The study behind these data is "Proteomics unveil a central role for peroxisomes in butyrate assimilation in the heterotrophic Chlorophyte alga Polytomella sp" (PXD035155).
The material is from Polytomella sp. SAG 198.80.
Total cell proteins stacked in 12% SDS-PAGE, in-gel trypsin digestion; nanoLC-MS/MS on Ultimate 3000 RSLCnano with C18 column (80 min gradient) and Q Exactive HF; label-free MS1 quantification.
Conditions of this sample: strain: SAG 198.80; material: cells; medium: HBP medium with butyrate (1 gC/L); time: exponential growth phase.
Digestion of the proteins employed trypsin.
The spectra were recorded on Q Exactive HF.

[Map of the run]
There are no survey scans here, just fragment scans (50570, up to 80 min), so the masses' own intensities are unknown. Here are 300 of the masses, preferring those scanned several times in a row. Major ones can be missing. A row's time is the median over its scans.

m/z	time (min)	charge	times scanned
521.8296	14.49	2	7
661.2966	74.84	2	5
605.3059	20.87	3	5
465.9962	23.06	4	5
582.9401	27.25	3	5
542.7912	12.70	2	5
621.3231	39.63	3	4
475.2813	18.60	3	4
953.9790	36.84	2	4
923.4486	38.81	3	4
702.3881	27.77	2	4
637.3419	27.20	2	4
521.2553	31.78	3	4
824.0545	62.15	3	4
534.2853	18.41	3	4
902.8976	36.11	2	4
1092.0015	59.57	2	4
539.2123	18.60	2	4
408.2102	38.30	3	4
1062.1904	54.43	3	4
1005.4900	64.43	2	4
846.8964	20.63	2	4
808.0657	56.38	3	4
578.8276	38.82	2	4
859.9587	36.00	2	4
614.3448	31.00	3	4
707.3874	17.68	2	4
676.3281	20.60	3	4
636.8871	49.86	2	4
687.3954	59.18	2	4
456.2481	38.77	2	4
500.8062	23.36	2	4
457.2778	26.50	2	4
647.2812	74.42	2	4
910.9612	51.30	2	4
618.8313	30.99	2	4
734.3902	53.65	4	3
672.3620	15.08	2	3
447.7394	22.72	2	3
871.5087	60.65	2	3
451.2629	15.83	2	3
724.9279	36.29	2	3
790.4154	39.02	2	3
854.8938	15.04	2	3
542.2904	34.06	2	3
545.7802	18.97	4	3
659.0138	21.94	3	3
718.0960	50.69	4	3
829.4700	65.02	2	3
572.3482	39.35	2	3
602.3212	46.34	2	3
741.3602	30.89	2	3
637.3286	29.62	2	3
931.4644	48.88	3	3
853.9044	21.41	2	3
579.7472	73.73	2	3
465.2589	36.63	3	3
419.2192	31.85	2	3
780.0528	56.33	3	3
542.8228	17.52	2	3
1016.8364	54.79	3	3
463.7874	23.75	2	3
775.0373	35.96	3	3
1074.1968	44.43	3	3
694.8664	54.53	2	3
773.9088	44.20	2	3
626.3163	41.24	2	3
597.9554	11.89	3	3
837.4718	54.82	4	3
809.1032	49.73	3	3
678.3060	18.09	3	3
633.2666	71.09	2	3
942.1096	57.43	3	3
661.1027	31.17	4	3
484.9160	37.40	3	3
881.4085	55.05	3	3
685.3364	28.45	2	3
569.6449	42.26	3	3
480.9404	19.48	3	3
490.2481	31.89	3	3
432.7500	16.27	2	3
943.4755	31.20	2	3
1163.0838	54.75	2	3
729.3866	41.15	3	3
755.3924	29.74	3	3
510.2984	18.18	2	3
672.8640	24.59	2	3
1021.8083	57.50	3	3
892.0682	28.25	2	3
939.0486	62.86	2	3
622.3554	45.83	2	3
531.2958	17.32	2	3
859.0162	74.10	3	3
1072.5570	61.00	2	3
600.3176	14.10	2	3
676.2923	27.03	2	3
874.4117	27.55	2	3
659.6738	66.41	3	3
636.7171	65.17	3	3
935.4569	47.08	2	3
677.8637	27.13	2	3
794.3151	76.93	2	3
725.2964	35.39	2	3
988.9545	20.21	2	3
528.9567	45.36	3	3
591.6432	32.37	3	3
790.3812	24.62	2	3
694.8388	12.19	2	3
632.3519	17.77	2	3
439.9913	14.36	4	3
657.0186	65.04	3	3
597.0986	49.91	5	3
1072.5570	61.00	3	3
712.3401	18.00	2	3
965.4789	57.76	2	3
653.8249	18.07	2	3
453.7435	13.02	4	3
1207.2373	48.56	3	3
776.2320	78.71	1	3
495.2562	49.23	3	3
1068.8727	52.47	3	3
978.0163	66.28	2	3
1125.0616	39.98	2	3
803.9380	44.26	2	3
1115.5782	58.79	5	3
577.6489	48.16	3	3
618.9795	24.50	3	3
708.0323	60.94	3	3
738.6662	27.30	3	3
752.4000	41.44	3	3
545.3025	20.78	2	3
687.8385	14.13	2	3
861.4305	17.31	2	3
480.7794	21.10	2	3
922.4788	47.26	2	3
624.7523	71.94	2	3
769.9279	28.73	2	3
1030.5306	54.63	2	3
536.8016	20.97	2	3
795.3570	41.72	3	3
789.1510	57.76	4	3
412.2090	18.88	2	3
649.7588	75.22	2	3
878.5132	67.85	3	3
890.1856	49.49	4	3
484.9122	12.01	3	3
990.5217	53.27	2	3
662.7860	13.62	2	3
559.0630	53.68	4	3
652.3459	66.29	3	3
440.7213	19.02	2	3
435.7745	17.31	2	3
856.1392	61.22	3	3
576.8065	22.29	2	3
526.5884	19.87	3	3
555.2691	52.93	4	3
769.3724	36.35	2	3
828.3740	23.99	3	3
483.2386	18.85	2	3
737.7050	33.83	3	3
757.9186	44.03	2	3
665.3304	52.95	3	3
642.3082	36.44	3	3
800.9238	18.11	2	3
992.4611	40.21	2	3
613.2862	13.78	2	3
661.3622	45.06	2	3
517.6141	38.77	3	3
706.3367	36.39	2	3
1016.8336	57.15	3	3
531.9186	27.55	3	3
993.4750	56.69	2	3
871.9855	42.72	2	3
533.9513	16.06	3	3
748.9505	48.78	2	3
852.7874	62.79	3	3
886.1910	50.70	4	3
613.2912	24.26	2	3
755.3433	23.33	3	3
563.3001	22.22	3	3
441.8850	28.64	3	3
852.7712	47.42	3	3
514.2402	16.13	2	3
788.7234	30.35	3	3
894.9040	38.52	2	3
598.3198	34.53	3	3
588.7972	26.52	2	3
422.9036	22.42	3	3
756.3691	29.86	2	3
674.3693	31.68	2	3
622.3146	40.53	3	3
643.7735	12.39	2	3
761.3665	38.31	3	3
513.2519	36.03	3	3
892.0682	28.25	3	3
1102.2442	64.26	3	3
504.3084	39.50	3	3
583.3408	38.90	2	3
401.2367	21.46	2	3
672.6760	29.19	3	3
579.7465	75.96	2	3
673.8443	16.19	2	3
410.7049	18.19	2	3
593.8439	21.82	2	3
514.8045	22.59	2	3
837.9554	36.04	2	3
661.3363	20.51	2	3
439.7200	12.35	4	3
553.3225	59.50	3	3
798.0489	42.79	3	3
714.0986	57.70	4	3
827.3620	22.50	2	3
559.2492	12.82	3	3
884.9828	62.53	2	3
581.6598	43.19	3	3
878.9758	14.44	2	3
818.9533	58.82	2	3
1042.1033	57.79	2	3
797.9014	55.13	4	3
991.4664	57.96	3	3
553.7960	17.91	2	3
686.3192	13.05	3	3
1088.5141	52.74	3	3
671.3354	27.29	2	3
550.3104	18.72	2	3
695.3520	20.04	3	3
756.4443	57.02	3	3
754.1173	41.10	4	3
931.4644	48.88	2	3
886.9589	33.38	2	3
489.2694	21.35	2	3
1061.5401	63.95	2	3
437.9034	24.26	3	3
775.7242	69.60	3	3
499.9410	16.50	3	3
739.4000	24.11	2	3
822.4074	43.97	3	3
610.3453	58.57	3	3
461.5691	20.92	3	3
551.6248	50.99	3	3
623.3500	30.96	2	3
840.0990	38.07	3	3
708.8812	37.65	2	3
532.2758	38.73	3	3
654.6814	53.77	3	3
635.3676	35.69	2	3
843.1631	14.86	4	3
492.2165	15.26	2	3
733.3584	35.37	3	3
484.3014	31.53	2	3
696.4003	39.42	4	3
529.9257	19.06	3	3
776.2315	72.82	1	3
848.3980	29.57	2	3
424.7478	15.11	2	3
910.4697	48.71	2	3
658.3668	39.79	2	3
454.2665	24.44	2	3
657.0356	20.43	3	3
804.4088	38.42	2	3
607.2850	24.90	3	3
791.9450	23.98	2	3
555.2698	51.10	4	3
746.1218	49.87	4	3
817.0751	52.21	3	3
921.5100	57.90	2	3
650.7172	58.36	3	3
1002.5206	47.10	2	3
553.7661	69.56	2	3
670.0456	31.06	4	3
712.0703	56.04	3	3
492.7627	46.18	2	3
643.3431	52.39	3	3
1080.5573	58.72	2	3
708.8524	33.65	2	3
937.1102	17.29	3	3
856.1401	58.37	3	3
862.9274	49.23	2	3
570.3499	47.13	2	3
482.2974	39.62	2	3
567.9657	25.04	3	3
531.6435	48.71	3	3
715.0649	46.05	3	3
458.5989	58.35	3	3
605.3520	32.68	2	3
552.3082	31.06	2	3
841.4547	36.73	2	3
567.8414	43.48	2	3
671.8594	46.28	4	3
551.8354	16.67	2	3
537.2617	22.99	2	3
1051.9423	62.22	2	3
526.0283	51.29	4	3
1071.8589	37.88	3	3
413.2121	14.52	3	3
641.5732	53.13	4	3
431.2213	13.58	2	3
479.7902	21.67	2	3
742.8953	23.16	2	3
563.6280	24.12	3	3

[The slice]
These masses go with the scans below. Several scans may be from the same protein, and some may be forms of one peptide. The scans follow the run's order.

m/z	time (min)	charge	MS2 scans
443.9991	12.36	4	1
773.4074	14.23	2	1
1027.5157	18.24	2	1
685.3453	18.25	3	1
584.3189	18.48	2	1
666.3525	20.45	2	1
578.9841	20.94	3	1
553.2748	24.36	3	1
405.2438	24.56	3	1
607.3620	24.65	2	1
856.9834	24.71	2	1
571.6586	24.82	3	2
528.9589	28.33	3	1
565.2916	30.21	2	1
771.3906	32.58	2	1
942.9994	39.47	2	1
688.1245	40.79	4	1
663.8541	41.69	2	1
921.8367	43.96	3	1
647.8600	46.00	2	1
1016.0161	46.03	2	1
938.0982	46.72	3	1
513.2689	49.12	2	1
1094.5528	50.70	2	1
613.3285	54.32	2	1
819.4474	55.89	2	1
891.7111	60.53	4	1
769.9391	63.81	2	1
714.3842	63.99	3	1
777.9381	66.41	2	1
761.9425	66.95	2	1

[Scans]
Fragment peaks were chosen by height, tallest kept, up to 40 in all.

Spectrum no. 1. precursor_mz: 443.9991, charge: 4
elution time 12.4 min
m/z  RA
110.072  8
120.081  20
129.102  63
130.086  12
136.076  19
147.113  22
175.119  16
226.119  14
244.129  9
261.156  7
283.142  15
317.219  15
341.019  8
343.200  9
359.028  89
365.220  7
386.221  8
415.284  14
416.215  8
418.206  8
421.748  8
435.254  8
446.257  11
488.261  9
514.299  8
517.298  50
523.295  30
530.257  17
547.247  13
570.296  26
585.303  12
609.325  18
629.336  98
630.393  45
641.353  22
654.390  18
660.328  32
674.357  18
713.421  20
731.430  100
Candidate sequences:
1. VKAQSDVADKTIAEGIK (0.99)
Protein: Uncharacterized protein (PPAR00522_LOCUS6700, A0A7S0USD0, Polytomella parva)
Peak labels: {"y1-H2O+": 129.102, "y1-NH3+": 130.086, "y1+": 147.113, "internal DK": 244.129, "y3+": 317.219, "internal ADKT": 416.215, "y8-NH3++": 421.748, "y4+": 446.257, "b5+": 514.299, "y5+": 517.298, "y10++": 523.295, "y7-H2O+": 713.421, "y7+": 731.430}

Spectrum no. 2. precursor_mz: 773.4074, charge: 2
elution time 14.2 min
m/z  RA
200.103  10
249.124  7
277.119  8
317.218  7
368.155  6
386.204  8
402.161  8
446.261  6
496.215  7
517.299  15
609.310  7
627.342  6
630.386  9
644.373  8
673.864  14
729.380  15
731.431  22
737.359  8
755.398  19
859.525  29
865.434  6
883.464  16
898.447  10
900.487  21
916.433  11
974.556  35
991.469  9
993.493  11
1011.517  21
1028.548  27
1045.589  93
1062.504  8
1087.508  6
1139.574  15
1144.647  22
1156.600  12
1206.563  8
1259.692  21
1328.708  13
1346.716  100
Against scan 1, this peptide measures about 227.17 Da lighter. Shared peaks include that scan's y3+, y4+, y5+ and y7+.
Candidate sequences:
1. AQSDVADKTIAEGIK (0.99)
Protein: Uncharacterized protein (PPAR00522_LOCUS6700, A0A7S0USD0, Polytomella parva)
Peak labels: {"b2+": 200.103, "y3+": 317.218, "b4+": 402.161, "y4+": 446.261, "y5+": 517.299, "y6+": 630.386, "y13++": 673.864, "y14-NH3++": 729.380, "y7+": 731.431, "y8+": 859.525, "b9+": 916.433, "y9+": 974.556, "b10-H2O+": 1011.517, "y10+": 1045.589, "y11+": 1144.647, "y12+": 1259.692, "y13-H2O+": 1328.708, "y13+": 1346.716}

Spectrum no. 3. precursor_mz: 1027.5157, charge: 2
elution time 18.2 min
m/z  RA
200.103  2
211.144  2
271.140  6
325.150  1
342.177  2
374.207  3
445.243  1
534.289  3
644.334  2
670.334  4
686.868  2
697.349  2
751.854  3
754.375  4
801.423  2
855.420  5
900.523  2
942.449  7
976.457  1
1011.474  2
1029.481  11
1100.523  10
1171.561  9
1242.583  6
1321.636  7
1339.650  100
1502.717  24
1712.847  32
Candidate sequences:
1. AQAAPIYPAAASSTGYSTQAK (0.99)
Protein: Mitochondrial ATP synthase subunit ASA6 (PPAR00522_LOCUS7081, E6PBK8, Polytomella parva)
Peak labels: {"b2+": 200.103, "internal PI": 211.144, "b3+": 271.140, "b4-NH3+": 325.150, "b4+": 342.177, "internal PIY": 374.207, "internal APIY": 445.243, "y5+": 534.289, "y14++": 670.334, "y6+": 697.349, "y15++": 751.854, "y7+": 754.375, "y8+": 855.420, "y9+": 942.449, "y10-H2O+": 1011.474, "y10+": 1029.481, "y11+": 1100.523, "y12+": 1171.561, "y13+": 1242.583, "y14-H2O+": 1321.636, "y14+": 1339.650, "y15+": 1502.717, "y17+": 1712.847}

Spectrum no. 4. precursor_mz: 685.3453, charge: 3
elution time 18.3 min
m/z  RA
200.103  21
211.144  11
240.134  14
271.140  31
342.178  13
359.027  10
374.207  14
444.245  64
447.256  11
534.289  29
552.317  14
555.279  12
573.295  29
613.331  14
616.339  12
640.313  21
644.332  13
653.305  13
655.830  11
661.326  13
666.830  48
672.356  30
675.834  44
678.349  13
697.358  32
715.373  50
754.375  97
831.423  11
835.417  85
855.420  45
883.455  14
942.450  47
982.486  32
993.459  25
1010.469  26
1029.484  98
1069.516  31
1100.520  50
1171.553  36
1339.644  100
The same neutral mass as scan 3, in a different charge state and at about the same time. Shared peaks include scan 3's y6+, y7+, y8+, y9+, y10+, y11+, y12+ and y14+.
Candidate sequences:
1. AQAAPIYPAAASSTGYSTQAK (0.99)
Protein: Mitochondrial ATP synthase subunit ASA6 (PPAR00522_LOCUS7081, E6PBK8, Polytomella parva)
Peak labels: {"b2+": 200.103, "internal PI": 211.144, "internal AAP": 240.134, "b3+": 271.140, "b4+": 342.178, "internal PIY": 374.207, "y4+": 447.256, "y5+": 534.289, "b6+": 552.317, "internal PIYPAA": 613.331, "y14-H2O++": 661.326, "y6+": 697.358, "b7+": 715.373, "y7+": 754.375, "y8+": 855.420, "b9+": 883.455, "y9+": 942.450, "y10+": 1029.484, "y11+": 1100.520, "y12+": 1171.553, "y14+": 1339.644}

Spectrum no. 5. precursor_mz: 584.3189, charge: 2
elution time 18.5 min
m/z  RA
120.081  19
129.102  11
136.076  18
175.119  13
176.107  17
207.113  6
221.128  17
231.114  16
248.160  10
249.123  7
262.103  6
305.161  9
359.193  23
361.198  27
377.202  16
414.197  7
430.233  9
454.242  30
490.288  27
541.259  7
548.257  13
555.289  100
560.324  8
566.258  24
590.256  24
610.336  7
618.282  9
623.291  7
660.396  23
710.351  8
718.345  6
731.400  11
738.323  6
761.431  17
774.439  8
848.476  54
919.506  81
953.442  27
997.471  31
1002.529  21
Candidate sequences:
1. FTASTGIIETK (0.99)
Protein: Uncharacterized protein (PPAR00522_LOCUS1231, A0A7S0UJZ4, Polytomella parva)
Peak labels: {"imm. F": 120.081, "y1-H2O+": 129.102, "a2+": 221.128, "b2-H2O+": 231.114, "y2+": 248.160, "b2+": 249.123, "y3-H2O+": 359.193, "y3+": 377.202, "y4+": 490.288, "y6+": 660.396, "y7+": 761.431, "y8+": 848.476, "y9+": 919.506, "y10-H2O+": 1002.529}

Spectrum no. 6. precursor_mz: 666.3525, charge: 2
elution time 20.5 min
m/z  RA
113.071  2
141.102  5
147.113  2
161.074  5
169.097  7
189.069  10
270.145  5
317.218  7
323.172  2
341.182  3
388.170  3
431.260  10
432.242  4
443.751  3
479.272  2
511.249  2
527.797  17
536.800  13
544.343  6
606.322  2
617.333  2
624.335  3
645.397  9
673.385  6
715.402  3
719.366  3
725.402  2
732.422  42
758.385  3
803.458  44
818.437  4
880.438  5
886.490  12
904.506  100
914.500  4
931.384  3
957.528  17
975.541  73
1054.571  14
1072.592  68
Candidate sequences:
1. GMAPATASTLNGLK (0.99)
Protein: Mitochondrial ATP synthase subunit ASA6 (PPAR00522_LOCUS7081, E6PBK8, Polytomella parva)
Peak labels: {"internal AP-CO": 141.102, "y1+": 147.113, "a2+": 161.074, "internal AP": 169.097, "b2+": 189.069, "internal PAT": 270.145, "y3+": 317.218, "internal APAT": 341.182, "y4+": 431.260, "y9-H2O++": 443.751, "y10-H2O++": 479.272, "y11-H2O++": 527.797, "y11++": 536.800, "y5+": 544.343, "y6+": 645.397, "y7-NH3+": 715.402, "y7+": 732.422, "y8+": 803.458, "y9-H2O+": 886.490, "y9+": 904.506, "y10-H2O+": 957.528, "y10+": 975.541, "y11-H2O+": 1054.571, "y11+": 1072.592}

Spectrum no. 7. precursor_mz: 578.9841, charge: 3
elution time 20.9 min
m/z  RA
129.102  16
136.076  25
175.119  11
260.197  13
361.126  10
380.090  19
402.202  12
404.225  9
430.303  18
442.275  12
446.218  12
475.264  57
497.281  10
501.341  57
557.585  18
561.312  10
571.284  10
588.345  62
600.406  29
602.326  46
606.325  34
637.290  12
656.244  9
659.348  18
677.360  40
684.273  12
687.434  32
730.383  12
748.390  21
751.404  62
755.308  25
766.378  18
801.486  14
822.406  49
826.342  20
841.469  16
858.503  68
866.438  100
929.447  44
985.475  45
Candidate sequences:
1. FKTSAAAAEGNSVAGIIK (0.99)
Protein: Mitochondrial ATP synthase subunit ASA6 (PPAR00522_LOCUS7081, E6PBK8, Polytomella parva)
Peak labels: {"y1-H2O+": 129.102, "y2+": 260.197, "y4+": 430.303, "y5+": 501.341, "y6+": 600.406, "b6+": 606.325, "b7-H2O+": 659.348, "b7+": 677.360, "y7+": 687.434, "y16++": 730.383, "b8+": 748.390, "y8+": 801.486, "y9-NH3+": 841.469, "y9+": 858.503}

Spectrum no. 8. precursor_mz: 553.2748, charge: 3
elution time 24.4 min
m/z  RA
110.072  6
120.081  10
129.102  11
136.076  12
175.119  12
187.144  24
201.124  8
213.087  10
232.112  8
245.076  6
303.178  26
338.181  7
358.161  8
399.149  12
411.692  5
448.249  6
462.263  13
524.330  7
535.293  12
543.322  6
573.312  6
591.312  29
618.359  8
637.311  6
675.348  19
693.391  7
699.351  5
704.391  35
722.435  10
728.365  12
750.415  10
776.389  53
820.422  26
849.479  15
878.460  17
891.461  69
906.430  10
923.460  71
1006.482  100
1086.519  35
Candidate sequences:
1. TIEDLYFTKEDQR (0.99)
Protein: Uncharacterized protein (PPAR00522_LOCUS6700, A0A7S0USD0, Polytomella parva)
Peak labels: {"imm. F": 120.081, "imm. Y": 136.076, "y1+": 175.119, "a2+": 187.144, "internal ED": 245.076, "y2+": 303.178, "y5++": 338.181, "internal IED": 358.161, "y5+": 675.348, "y6+": 776.389, "y7-NH3+": 906.430, "y7+": 923.460, "y8+": 1086.519}

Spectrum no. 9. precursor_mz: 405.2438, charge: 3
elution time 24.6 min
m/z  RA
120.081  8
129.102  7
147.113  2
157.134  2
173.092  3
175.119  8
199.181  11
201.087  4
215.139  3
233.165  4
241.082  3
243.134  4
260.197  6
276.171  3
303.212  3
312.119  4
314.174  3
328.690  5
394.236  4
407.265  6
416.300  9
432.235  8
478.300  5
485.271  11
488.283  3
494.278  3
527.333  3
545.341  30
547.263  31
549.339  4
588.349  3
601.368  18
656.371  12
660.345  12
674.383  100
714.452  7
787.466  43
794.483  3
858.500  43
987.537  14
Candidate sequences:
1. ALEILELEKR (0.95)
Protein: Uncharacterized protein (PPAR00522_LOCUS11778, A0A7S0V2L8, Polytomella parva)
Peak labels: {"a2+": 157.134, "y1+": 175.119, "internal LE-CO": 215.139, "internal LE": 243.134, "y2+": 303.212, "b3+": 314.174, "y5-H2O++": 328.690, "y6++": 394.236, "y4-H2O+": 527.333, "y4+": 545.341, "y5-H2O+": 656.371, "y5+": 674.383, "y6+": 787.466}

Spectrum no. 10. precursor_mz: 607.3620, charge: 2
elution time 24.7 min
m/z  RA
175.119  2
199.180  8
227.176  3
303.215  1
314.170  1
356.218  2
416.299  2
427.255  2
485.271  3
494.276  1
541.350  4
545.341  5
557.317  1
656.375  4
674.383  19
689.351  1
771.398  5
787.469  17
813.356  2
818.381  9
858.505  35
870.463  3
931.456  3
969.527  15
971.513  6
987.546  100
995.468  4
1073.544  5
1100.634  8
Same neutral mass as scan 9, in a different charge state and at about the same time. Recurring here: that scan's b3+, y1+, y2+, y4+, y5+ and y6+.
Candidate sequences:
1. ALEILELEKR (0.98)
Protein: Uncharacterized protein (PPAR00522_LOCUS11778, A0A7S0V2L8, Polytomella parva)
Peak labels: {"y1+": 175.119, "y2+": 303.215, "b3+": 314.170, "b4+": 427.255, "y4+": 545.341, "y5-H2O+": 656.375, "y5+": 674.383, "y6+": 787.469}

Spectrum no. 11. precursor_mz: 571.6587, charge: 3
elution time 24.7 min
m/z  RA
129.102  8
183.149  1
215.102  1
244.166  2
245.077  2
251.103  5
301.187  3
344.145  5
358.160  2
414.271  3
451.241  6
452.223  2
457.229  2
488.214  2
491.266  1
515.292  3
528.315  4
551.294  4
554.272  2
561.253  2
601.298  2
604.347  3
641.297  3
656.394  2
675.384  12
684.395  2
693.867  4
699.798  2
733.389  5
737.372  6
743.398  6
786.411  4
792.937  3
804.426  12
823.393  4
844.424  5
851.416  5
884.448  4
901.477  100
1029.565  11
Candidate sequences:
1. KVVDELKPEFNLGPK (0.99)
Protein: Guanine nucleotide-binding protein subunit beta-like protein (PPAR00522_LOCUS1000, A0A7S0UK89, Polytomella parva)
Peak labels: {"y1-H2O+": 129.102, "internal VD": 215.102, "y2+": 244.166, "internal DE": 245.077, "y3+": 301.187, "internal VDE": 344.145, "internal DEL": 358.160, "y4+": 414.271, "y8++": 451.241, "internal VDEL": 457.229, "internal PEFN": 488.214, "y9++": 515.292, "y5+": 528.315, "internal PEFNL": 601.298, "a6+": 656.394, "y6+": 675.384, "b6+": 684.395, "y12++": 693.867, "y13++": 743.398, "y7-H2O+": 786.411, "y14++": 792.937, "y7+": 804.426, "y8-NH3+": 884.448, "y8+": 901.477, "y9+": 1029.565}

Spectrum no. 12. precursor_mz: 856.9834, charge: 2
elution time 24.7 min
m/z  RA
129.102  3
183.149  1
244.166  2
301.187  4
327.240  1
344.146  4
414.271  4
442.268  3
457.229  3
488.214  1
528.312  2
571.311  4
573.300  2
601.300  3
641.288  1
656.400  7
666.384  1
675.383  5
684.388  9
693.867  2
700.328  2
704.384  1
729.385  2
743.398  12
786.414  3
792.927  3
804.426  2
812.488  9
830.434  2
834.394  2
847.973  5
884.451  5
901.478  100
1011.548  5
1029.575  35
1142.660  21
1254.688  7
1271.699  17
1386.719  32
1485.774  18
The same neutral mass as scan 11, at another charge and at about the same time. Recurring here: that scan's y5+, y6+, y7+, y8+, y9+, y12++, y13++ and y14++.
Candidate sequences:
1. KVVDELKPEFNLGPK (0.99)
Protein: Guanine nucleotide-binding protein subunit beta-like protein (PPAR00522_LOCUS1000, A0A7S0UK89, Polytomella parva)
Peak labels: {"y1-H2O+": 129.102, "y2+": 244.166, "y3+": 301.187, "b3+": 327.240, "internal VDE": 344.146, "y4+": 414.271, "b4+": 442.268, "internal VDEL": 457.229, "internal PEFN": 488.214, "y5+": 528.312, "b5+": 571.311, "internal PEFNL": 601.300, "a6+": 656.400, "b6-H2O+": 666.384, "y6+": 675.383, "b6+": 684.388, "y12++": 693.867, "y13++": 743.398, "y7-H2O+": 786.414, "y14++": 792.927, "y7+": 804.426, "b7+": 812.488, "precursor-H2O++": 847.973, "y8-NH3+": 884.451, "y8+": 901.478, "y9+": 1029.575, "y10+": 1142.660, "y11+": 1271.699, "y12+": 1386.719}

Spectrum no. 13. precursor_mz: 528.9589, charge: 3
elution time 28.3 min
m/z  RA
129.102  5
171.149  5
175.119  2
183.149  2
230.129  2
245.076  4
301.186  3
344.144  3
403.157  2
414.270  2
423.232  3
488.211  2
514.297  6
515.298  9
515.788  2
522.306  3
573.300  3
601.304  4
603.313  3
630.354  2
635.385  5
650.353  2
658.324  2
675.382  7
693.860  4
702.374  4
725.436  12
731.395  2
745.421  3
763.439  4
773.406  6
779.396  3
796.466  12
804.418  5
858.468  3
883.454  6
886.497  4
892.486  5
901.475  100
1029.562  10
Compared with scan 12, the neutral mass is about 128.10 Da lighter. Shared peaks include scan 12's y3+, y4+, y6+, y7+, y8+, y9+ and y12++.
Candidate sequences:
1. VVDELKPEFNLGPK (0.99)
Protein: Guanine nucleotide-binding protein subunit beta-like protein (PPAR00522_LOCUS1000, A0A7S0UK89, Polytomella parva)
Peak labels: {"y1-H2O+": 129.102, "a2+": 171.149, "internal DE": 245.076, "y3+": 301.186, "internal VDE": 344.144, "y4+": 414.270, "internal PEFN": 488.211, "y9++": 515.298, "y6+": 675.382, "y12++": 693.860, "b7-H2O+": 763.439, "y7+": 804.418, "y8-H2O+": 883.454, "b8-H2O+": 892.486, "y8+": 901.475, "y9+": 1029.562}

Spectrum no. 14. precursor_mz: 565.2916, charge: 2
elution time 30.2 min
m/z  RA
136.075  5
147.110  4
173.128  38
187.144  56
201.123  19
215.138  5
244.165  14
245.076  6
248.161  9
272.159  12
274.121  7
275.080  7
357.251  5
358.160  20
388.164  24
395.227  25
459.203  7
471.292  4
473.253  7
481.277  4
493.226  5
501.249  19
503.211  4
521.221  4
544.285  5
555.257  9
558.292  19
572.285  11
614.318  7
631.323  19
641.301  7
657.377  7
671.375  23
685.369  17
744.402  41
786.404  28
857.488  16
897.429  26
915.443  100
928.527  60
Against scan 8, this peptide measures about 528.23 Da lighter. Moved by the same mass: scan 8's y6+ to 248.161 (y2+ here), y7+ to 395.227 (y3+ here), y8+ to 558.292 (y4+ here).
Candidate sequences:
1. TIEDLYFTK (0.99)
Protein: Uncharacterized protein (PPAR00522_LOCUS6700, A0A7S0USD0, Polytomella parva)
Peak labels: {"imm. Y": 136.075, "a2+": 187.144, "b2+": 215.138, "internal ED": 245.076, "y2+": 248.161, "internal IED": 358.160, "y3+": 395.227, "b4+": 459.203, "internal EDLY": 521.221, "y4+": 558.292, "b5+": 572.285, "y5+": 671.375, "y6+": 786.404, "y7-H2O+": 897.429, "y7+": 915.443}
Likely co-fragmented peptide: TVAILC[Carbamidomethyl]NIPK [z=2] - b2+ 201.123, y2+ 244.165, b3+ 272.159, y3+ 357.251, y4+ 471.292, y5+ 631.323, y6+ 744.402, y7+ 857.488, y8+ 928.527

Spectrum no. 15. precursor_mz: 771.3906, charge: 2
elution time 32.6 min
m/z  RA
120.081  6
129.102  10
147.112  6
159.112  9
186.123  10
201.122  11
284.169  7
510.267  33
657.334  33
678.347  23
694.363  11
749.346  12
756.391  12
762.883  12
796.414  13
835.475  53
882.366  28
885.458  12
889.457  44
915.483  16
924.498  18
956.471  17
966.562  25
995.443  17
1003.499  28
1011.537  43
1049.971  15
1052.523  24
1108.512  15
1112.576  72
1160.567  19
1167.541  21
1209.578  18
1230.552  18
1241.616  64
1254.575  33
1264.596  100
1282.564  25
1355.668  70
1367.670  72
Candidate sequences: no peptide assigned

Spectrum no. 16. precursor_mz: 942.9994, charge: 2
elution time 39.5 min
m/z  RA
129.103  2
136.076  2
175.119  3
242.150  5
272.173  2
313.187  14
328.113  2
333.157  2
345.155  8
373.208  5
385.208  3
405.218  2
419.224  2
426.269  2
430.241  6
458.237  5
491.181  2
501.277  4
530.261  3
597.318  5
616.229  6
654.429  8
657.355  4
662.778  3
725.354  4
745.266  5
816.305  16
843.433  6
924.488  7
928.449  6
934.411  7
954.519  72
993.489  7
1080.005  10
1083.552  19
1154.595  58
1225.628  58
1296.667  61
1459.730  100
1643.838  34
Candidate sequences:
1. IQAIYAAAEPVAWAPASR (0.99)
Protein: Bms1-type G domain-containing protein (PPAR00522_LOCUS6546, A0A7S0UVB9, Polytomella parva)
Peak labels: {"imm. Y": 136.076, "y1+": 175.119, "b2+": 242.150, "b3+": 313.187, "b4+": 426.269, "y4+": 430.241, "y5+": 501.277, "y9+": 954.519, "y10+": 1083.552, "y11+": 1154.595, "y12+": 1225.628, "y13+": 1296.667, "y14+": 1459.730, "y16+": 1643.838}

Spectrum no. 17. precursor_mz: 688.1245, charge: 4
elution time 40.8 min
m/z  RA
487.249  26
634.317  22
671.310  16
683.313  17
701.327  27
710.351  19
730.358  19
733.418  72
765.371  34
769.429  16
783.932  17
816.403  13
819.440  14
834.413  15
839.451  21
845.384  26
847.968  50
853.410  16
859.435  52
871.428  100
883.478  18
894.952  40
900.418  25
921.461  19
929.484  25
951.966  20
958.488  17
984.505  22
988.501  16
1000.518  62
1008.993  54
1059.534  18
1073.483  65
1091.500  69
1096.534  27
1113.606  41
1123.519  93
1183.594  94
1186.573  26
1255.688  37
Candidate sequences:
1. IHEYASIGLAGATPIAALAAKDEPLEK (0.90)
Protein: Succinate dehydrogenase [ubiquinone] cytochrome b small subunit (PPAR00522_LOCUS734, A0A7S0UJ94, Polytomella parva)
Peak labels: {"b6-H2O+": 683.313, "b6+": 701.327, "y6+": 730.358, "y14++": 733.418, "y15++": 783.932, "y16++": 819.440, "y17-NH3++": 839.451, "y17++": 847.968, "b8-H2O+": 853.410, "b8+": 871.428, "y18++": 883.478, "y8+": 929.484, "b9+": 984.505, "y9+": 1000.518, "y10+": 1113.606, "b12+": 1183.594, "y12+": 1255.688}

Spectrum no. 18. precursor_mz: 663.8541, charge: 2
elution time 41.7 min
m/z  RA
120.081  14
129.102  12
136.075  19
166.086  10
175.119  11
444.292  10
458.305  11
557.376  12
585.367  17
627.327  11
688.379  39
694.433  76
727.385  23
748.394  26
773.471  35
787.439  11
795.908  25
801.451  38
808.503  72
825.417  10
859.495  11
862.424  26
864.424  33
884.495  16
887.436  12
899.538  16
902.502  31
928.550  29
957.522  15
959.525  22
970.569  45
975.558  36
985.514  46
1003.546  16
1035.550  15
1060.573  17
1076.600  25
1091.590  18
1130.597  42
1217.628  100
Candidate sequences:
1. IRVW[Dioxidation]TITTTGF (0.80)
Protein: Guanine nucleotide-binding protein subunit beta-like protein (PPAR00522_LOCUS1000, A0A7S0UK89, Polytomella parva), if the peptide is right
Peak labels: {"imm. F": 120.081, "y1+": 166.086, "b5+": 688.379, "b6+": 801.451, "b7-H2O+": 884.495, "b7+": 902.502, "a8+": 975.558, "b8+": 1003.546}

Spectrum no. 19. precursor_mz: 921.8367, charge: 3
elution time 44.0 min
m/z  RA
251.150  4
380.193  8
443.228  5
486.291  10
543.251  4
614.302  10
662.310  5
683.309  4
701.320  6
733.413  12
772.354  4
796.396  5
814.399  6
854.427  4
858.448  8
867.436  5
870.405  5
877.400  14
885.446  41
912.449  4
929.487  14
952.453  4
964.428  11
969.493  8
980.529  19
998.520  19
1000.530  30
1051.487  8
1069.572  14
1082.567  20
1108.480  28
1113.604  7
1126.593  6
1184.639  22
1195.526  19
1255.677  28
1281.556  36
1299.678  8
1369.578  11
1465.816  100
Candidate sequences: unassigned

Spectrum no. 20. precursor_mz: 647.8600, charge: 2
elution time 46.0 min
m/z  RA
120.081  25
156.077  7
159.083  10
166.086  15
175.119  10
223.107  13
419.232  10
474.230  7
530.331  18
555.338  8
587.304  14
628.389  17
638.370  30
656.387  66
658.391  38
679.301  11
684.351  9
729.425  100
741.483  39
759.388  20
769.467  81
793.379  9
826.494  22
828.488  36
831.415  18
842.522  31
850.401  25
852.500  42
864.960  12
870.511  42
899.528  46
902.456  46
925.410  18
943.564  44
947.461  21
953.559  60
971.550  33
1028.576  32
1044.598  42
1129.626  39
Candidate sequences:
1. IRVWTITTTGF (0.99)
Protein: Guanine nucleotide-binding protein subunit beta-like protein (PPAR00522_LOCUS1000, A0A7S0UK89, Polytomella parva)
Peak labels: {"imm. F": 120.081, "y1+": 166.086, "y2+": 223.107, "b4+": 555.338, "a5+": 628.389, "b5-H2O+": 638.370, "b5+": 656.387, "b6+": 769.467, "a7+": 842.522, "b7-H2O+": 852.500, "b7+": 870.511, "a8+": 943.564, "b8-H2O+": 953.559, "b8+": 971.550, "b10+": 1129.626}

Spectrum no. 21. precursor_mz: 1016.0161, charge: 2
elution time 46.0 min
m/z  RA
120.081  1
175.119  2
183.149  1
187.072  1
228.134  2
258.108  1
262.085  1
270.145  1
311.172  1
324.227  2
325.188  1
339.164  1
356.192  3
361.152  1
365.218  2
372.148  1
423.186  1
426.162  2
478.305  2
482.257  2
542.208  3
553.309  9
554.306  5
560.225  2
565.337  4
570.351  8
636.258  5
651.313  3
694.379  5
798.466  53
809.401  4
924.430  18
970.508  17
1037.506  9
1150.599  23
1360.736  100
Candidate sequences:
1. LNQEGEPILIDDESLFAK (0.99)
Protein: Chloride conductance regulatory protein ICln (PPAR00522_LOCUS6653, A0A7S0URW6, Polytomella parva)
Peak labels: {"imm. F": 120.081, "internal EG": 187.072, "b2+": 228.134, "internal QE": 258.108, "internal PIL": 324.227, "b3-NH3+": 339.164, "b3+": 356.192, "y3+": 365.218, "internal NQE": 372.148, "y4+": 478.305, "y5+": 565.337, "y6+": 694.379, "y7+": 809.401, "y8+": 924.430, "y9+": 1037.506, "y10+": 1150.599, "y12+": 1360.736}

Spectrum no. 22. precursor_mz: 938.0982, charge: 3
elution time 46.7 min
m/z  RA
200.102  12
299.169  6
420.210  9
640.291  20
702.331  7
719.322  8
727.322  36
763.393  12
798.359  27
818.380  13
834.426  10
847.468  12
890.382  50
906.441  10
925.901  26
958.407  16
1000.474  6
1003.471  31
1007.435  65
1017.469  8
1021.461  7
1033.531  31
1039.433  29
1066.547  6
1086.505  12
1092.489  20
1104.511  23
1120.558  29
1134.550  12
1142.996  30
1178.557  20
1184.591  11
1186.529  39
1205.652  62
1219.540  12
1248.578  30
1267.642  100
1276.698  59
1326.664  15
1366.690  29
Candidate sequences:
1. AQVPYC[Carbamidomethyl]VSLSWSADGSTLYSGYTDGK (0.90)
Protein: Guanine nucleotide-binding protein subunit beta-like protein (PPAR00522_LOCUS1000, A0A7S0UK89, Polytomella parva)
Peak labels: {"b2+": 200.102, "b3+": 299.169, "y4+": 420.210, "y6+": 640.291, "b6+": 719.322, "y7+": 727.322, "b7+": 818.380, "y8+": 890.382, "b9-H2O+": 1000.474, "y9+": 1003.471, "y10-H2O+": 1086.505, "y10+": 1104.511, "y12+": 1248.578}

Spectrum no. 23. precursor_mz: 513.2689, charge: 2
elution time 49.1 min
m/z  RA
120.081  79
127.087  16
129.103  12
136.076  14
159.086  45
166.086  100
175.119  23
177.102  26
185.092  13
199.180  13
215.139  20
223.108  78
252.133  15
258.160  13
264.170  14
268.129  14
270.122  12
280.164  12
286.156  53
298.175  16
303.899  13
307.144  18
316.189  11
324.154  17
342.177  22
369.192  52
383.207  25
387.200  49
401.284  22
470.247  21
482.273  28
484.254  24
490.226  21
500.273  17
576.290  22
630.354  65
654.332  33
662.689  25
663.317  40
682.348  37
Against scan 20, the neutral mass is about 269.18 Da lighter. Recurring here: scan 20's y1+ and y2+. Shifted by that mass: scan 20's b4+ to 286.156 (b2+ here), b5+ to 387.200 (b3+ here).
Candidate sequences:
1. VWTITTTGF (0.95)
Protein: Guanine nucleotide-binding protein subunit beta-like protein (PPAR00522_LOCUS1000, A0A7S0UK89, Polytomella parva)
Peak labels: {"imm. F": 120.081, "y1+": 166.086, "internal TI": 215.139, "y2+": 223.108, "a2+": 258.160, "b2+": 286.156, "internal TIT-H2O": 298.175, "internal TIT": 316.189, "y3+": 324.154, "b3-H2O+": 369.192, "b3+": 387.200, "b4-H2O+": 482.273}

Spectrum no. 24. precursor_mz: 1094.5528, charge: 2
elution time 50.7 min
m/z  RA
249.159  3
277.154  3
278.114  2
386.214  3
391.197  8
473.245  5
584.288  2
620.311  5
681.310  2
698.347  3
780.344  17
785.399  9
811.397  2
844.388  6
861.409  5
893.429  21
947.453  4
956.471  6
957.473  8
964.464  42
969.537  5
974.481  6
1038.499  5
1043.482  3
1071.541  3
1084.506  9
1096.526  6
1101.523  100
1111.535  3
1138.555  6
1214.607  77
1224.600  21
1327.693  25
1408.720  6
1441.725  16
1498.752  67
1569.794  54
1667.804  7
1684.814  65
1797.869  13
Candidate sequences:
1. LYNLDAGNIIHALC[Carbamidomethyl]FSPNR (0.99)
Protein: Guanine nucleotide-binding protein subunit beta-like protein (PPAR00522_LOCUS1000, A0A7S0UK89, Polytomella parva)
Peak labels: {"a2+": 249.159, "b2+": 277.154, "internal YN": 278.114, "y3+": 386.214, "b3+": 391.197, "y4+": 473.245, "y5+": 620.311, "y6+": 780.344, "y14++": 785.399, "b8-NH3+": 844.388, "b8+": 861.409, "y7+": 893.429, "y17++": 956.471, "b9-NH3+": 957.473, "y8+": 964.464, "b9+": 974.481, "y9-NH3+": 1084.506, "y9+": 1101.523, "y10+": 1214.607, "y11+": 1327.693, "y12+": 1441.725, "y13+": 1498.752, "y14+": 1569.794, "y15-NH3+": 1667.804, "y15+": 1684.814}

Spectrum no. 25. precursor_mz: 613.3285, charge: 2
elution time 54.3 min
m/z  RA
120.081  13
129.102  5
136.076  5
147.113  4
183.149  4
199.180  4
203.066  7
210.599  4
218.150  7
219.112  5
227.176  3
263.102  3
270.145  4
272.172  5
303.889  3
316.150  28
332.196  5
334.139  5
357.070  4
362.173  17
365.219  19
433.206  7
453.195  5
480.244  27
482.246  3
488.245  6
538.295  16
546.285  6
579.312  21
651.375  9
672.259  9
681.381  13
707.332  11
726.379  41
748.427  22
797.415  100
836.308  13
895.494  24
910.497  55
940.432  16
Candidate sequences:
1. SDLLAFVDFAK (0.99)
Protein: Bms1-type G domain-containing protein (PPAR00522_LOCUS6546, A0A7S0UVB9, Polytomella parva)
Peak labels: {"imm. F": 120.081, "y1-H2O+": 129.102, "y1+": 147.113, "internal LL-CO": 199.180, "b2+": 203.066, "y2+": 218.150, "internal AF": 219.112, "internal LL": 227.176, "internal DF": 263.102, "b3+": 316.150, "internal LAF": 332.196, "internal DFA": 334.139, "internal FVD": 362.173, "y3+": 365.219, "internal AFVD": 433.206, "y4+": 480.244, "y5+": 579.312, "y6+": 726.379, "y7+": 797.415, "y8+": 910.497}

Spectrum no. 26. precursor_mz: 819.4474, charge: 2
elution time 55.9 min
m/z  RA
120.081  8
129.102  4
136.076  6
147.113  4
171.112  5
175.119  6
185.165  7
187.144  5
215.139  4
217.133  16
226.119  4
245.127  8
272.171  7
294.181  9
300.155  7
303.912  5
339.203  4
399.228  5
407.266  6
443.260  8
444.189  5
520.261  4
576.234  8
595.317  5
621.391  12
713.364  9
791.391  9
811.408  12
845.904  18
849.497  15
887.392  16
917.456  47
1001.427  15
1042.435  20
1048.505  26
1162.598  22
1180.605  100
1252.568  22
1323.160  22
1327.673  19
Candidate sequences:
1. IVPFSEDEVTLIFK with an M+1 precursor (0.99)
Protein: Chloride conductance regulatory protein ICln (PPAR00522_LOCUS6653, A0A7S0URW6, Polytomella parva)
Peak labels: {"imm. F": 120.081, "y1-H2O+": 129.102, "y1+": 147.113, "a2+": 185.165, "y2+": 294.181, "y3+": 407.266, "y5+": 621.391, "y7+": 849.497, "y10-H2O+": 1162.598, "y10+": 1180.605, "y11+": 1327.673}

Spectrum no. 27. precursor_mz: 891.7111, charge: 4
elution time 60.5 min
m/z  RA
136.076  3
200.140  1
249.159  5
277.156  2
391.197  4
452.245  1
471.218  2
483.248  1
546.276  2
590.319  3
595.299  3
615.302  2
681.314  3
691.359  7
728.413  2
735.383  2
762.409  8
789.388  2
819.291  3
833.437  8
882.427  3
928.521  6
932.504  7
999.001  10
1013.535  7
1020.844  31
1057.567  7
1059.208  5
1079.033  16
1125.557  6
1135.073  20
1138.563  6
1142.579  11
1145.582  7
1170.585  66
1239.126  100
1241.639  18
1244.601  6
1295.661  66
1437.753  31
Candidate sequences:
1. LYNLDAGNIIHALC[Carbamidomethyl]FSPNRYWLVAATQSSIR (0.90)
Protein: Guanine nucleotide-binding protein subunit beta-like protein (PPAR00522_LOCUS1000, A0A7S0UK89, Polytomella parva)
Peak labels: {"imm. Y": 136.076, "a2+": 249.159, "b2+": 277.156, "b3+": 391.197, "y5+": 590.319, "y6+": 691.359, "y7+": 762.409, "y8+": 833.437, "y9+": 932.504, "y27+++": 1020.844, "y19++": 1135.073, "y20++": 1170.585, "y21++": 1239.126, "b12+": 1295.661, "y25++": 1437.753}

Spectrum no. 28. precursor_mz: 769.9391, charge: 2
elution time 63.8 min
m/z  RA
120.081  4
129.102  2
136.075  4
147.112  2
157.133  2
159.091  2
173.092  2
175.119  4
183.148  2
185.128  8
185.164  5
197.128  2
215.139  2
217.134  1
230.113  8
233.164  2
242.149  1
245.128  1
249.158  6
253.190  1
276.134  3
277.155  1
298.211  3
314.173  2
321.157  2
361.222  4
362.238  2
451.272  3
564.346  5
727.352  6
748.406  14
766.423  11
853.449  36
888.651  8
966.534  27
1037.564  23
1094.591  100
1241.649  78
Candidate sequences:
1. IALFGALSW[Oxidation]ILYR (0.90)
Protein: Mitochondrial ATP synthase subunit ASA6 (PPAR00522_LOCUS7081, E6PBK8, Polytomella parva)
Peak labels: {"imm. F": 120.081, "imm. Y": 136.075, "a2+": 157.133, "imm. W": 159.091, "y1+": 175.119, "b2+": 185.128, "internal GAL": 242.149, "internal LY-CO": 249.158, "internal FGA": 276.134, "internal LY": 277.155, "b3+": 298.211, "y2-NH3+": 321.157, "y3+": 451.272, "y4+": 564.346, "y5+": 766.423, "y6+": 853.449, "y7+": 966.534, "y8+": 1037.564, "y9+": 1094.591, "y10+": 1241.649}

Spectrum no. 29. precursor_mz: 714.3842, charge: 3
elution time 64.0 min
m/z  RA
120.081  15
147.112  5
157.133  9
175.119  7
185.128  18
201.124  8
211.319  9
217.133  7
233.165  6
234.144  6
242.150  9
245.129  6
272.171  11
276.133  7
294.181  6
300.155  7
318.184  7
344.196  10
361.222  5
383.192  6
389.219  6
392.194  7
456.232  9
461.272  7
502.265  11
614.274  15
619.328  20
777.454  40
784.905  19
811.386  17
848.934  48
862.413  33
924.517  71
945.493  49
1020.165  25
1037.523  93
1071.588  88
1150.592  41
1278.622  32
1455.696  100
Candidate sequences:
1. IALFGALSW[Dioxidation]ILYRADGQSK (0.40)
Protein: Mitochondrial ATP synthase subunit ASA6 (PPAR00522_LOCUS7081, E6PBK8, Polytomella parva), if the peptide is right
Peak labels: {"imm. F": 120.081, "y1+": 147.112, "a2+": 157.133, "b2+": 185.128, "internal LS": 201.124, "y2+": 234.144, "internal GAL": 242.150, "internal FGA": 276.133, "y3-H2O+": 344.196, "internal ALFG": 389.219, "y13++": 784.905, "y15++": 848.934, "b17-H2O++": 945.493}

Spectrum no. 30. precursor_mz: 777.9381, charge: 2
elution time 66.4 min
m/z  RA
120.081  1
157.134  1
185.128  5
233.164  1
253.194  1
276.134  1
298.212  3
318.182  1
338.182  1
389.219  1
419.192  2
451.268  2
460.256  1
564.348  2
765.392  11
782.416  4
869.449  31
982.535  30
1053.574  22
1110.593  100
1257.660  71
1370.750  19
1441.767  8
Compared with scan 28, the neutral mass is about 16.00 Da heavier. Shared peaks include scan 28's b2+, b3+, y3+ and y4+. Moved by the same mass: that scan's y5+ to 782.416, y6+ to 869.449, y7+ to 982.535, y8+ to 1053.574, y9+ to 1110.593.
Candidate sequences:
1. IALFGALSW[Dioxidation]ILYR (0.90)
Protein: Mitochondrial ATP synthase subunit ASA6 (PPAR00522_LOCUS7081, E6PBK8, Polytomella parva)
Peak labels: {"imm. F": 120.081, "a2+": 157.134, "b2+": 185.128, "internal FGA": 276.134, "b3+": 298.212, "internal LFG": 318.182, "y2+": 338.182, "internal ALFG": 389.219, "internal LSW[Dioxidation]": 419.192, "y3+": 451.268, "y4+": 564.348, "y5-NH3+": 765.392, "y5+": 782.416, "y6+": 869.449, "y7+": 982.535, "y8+": 1053.574, "y9+": 1110.593, "y10+": 1257.660, "y11+": 1370.750, "y12+": 1441.767}

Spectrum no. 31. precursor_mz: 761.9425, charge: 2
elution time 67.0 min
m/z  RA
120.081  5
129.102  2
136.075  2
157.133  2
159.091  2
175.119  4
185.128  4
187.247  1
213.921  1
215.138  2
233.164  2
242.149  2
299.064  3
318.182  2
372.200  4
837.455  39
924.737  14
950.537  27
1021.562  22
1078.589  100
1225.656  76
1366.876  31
Relative to scan 28, this peptide measures about 15.99 Da lighter. Shared peaks include scan 28's b2+ and y1+. Moved by the same mass: scan 28's y6+ to 837.455, y7+ to 950.537, y8+ to 1021.562, y9+ to 1078.589, y10+ to 1225.656.
Candidate sequences:
1. IALFGALSWILYR (0.99)
Protein: Mitochondrial ATP synthase subunit ASA6 (PPAR00522_LOCUS7081, E6PBK8, Polytomella parva)
Peak labels: {"imm. F": 120.081, "imm. Y": 136.075, "a2+": 157.133, "imm. W": 159.091, "y1+": 175.119, "b2+": 185.128, "internal GAL": 242.149, "y6+": 837.455, "y7+": 950.537, "y8+": 1021.562, "y9+": 1078.589, "y10+": 1225.656}

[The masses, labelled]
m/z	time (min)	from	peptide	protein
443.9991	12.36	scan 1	VKAQSDVADKTIAEGIK	Uncharacterized protein (A0A7S0USD0)
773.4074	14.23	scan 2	AQSDVADKTIAEGIK	Uncharacterized protein (A0A7S0USD0)
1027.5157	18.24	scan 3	AQAAPIYPAAASSTGYSTQAK	Mitochondrial ATP synthase subunit ASA6 (E6PBK8)
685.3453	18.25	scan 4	AQAAPIYPAAASSTGYSTQAK	Mitochondrial ATP synthase subunit ASA6 (E6PBK8)
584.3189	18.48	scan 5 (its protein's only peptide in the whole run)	FTASTGIIETK	Uncharacterized protein (A0A7S0UJZ4) (rests on one peptide)
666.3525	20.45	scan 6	GMAPATASTLNGLK	Mitochondrial ATP synthase subunit ASA6 (E6PBK8)
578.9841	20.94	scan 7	FKTSAAAAEGNSVAGIIK	Mitochondrial ATP synthase subunit ASA6 (E6PBK8)
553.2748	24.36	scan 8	TIEDLYFTKEDQR	Uncharacterized protein (A0A7S0USD0)
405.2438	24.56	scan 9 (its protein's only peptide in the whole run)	ALEILELEKR	Uncharacterized protein (A0A7S0V2L8) (rests on one peptide)
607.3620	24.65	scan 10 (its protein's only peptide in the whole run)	ALEILELEKR	Uncharacterized protein (A0A7S0V2L8) (rests on one peptide)
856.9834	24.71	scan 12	KVVDELKPEFNLGPK	Guanine nucleotide-binding protein subunit beta-like protein (A0A7S0UK89)
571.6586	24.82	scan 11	KVVDELKPEFNLGPK	Guanine nucleotide-binding protein subunit beta-like protein (A0A7S0UK89)
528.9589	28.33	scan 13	VVDELKPEFNLGPK	Guanine nucleotide-binding protein subunit beta-like protein (A0A7S0UK89)
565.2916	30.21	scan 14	TIEDLYFTK	Uncharacterized protein (A0A7S0USD0)
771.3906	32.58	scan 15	unknown	-
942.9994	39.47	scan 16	IQAIYAAAEPVAWAPASR	Bms1-type G domain-containing protein (A0A7S0UVB9)
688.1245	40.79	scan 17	IHEYASIGLAGATPIAALAAKDEPLEK	Succinate dehydrogenase [ubiquinone] cytochrome b small subunit (A0A7S0UJ94)
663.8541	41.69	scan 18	IRVW[Dioxidation]TITTTGF (uncertain)	Guanine nucleotide-binding protein subunit beta-like protein (A0A7S0UK89), if the peptide is right
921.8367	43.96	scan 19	unknown	-
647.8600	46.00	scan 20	IRVWTITTTGF	Guanine nucleotide-binding protein subunit beta-like protein (A0A7S0UK89)
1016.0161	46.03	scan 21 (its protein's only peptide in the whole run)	LNQEGEPILIDDESLFAK	Chloride conductance regulatory protein ICln (A0A7S0URW6) (rests on one peptide)
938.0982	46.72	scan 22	AQVPYC[Carbamidomethyl]VSLSWSADGSTLYSGYTDGK	Guanine nucleotide-binding protein subunit beta-like protein (A0A7S0UK89)
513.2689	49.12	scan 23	VWTITTTGF	Guanine nucleotide-binding protein subunit beta-like protein (A0A7S0UK89)
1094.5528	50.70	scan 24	LYNLDAGNIIHALC[Carbamidomethyl]FSPNR	Guanine nucleotide-binding protein subunit beta-like protein (A0A7S0UK89)
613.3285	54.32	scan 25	SDLLAFVDFAK	Bms1-type G domain-containing protein (A0A7S0UVB9)
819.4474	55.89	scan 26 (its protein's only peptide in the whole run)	IVPFSEDEVTLIFK with an M+1 precursor	Chloride conductance regulatory protein ICln (A0A7S0URW6) (rests on one peptide)
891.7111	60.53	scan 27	LYNLDAGNIIHALC[Carbamidomethyl]FSPNRYWLVAATQSSIR	Guanine nucleotide-binding protein subunit beta-like protein (A0A7S0UK89)
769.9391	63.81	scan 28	IALFGALSW[Oxidation]ILYR	Mitochondrial ATP synthase subunit ASA6 (E6PBK8)
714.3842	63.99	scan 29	IALFGALSW[Dioxidation]ILYRADGQSK (only a guess)	Mitochondrial ATP synthase subunit ASA6 (E6PBK8), if the peptide is right
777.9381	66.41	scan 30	IALFGALSW[Dioxidation]ILYR	Mitochondrial ATP synthase subunit ASA6 (E6PBK8)
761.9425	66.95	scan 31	IALFGALSWILYR	Mitochondrial ATP synthase subunit ASA6 (E6PBK8)

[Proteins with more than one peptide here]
- Scans 1, 2, 8 and 14: 4 peptides of Uncharacterized protein (PPAR00522_LOCUS6700, A0A7S0USD0, Polytomella parva). These scans cover residues 39-51 and 60-76 of its 108 residues.
- Scans 3, 4, 6, 7, 28, 30 and 31: 4 peptides of Mitochondrial ATP synthase subunit ASA6 (PPAR00522_LOCUS7081, E6PBK8, Polytomella parva). These scans cover residues 20-37, 56-89 and 131-144 of its 151 residues. Scan 29 may belong here too.
- Scans 11, 12, 13, 20, 22, 23, 24 and 27: 7 peptides of Guanine nucleotide-binding protein subunit beta-like protein (PPAR00522_LOCUS1000, A0A7S0UK89, Polytomella parva). These scans cover residues 229-259 and 267-318 of its 318 residues. Scan 18 may belong here too.
- Scans 16 and 25: 2 peptides of Bms1-type G domain-containing protein (PPAR00522_LOCUS6546, A0A7S0UVB9, Polytomella parva). These scans cover residues 172-182 and 363-380 of its 485 residues.
- Scans 21 and 26: 2 peptides of Chloride conductance regulatory protein ICln (PPAR00522_LOCUS6653, A0A7S0URW6, Polytomella parva). These scans cover residues 18-35 and 137-150 of its 232 residues.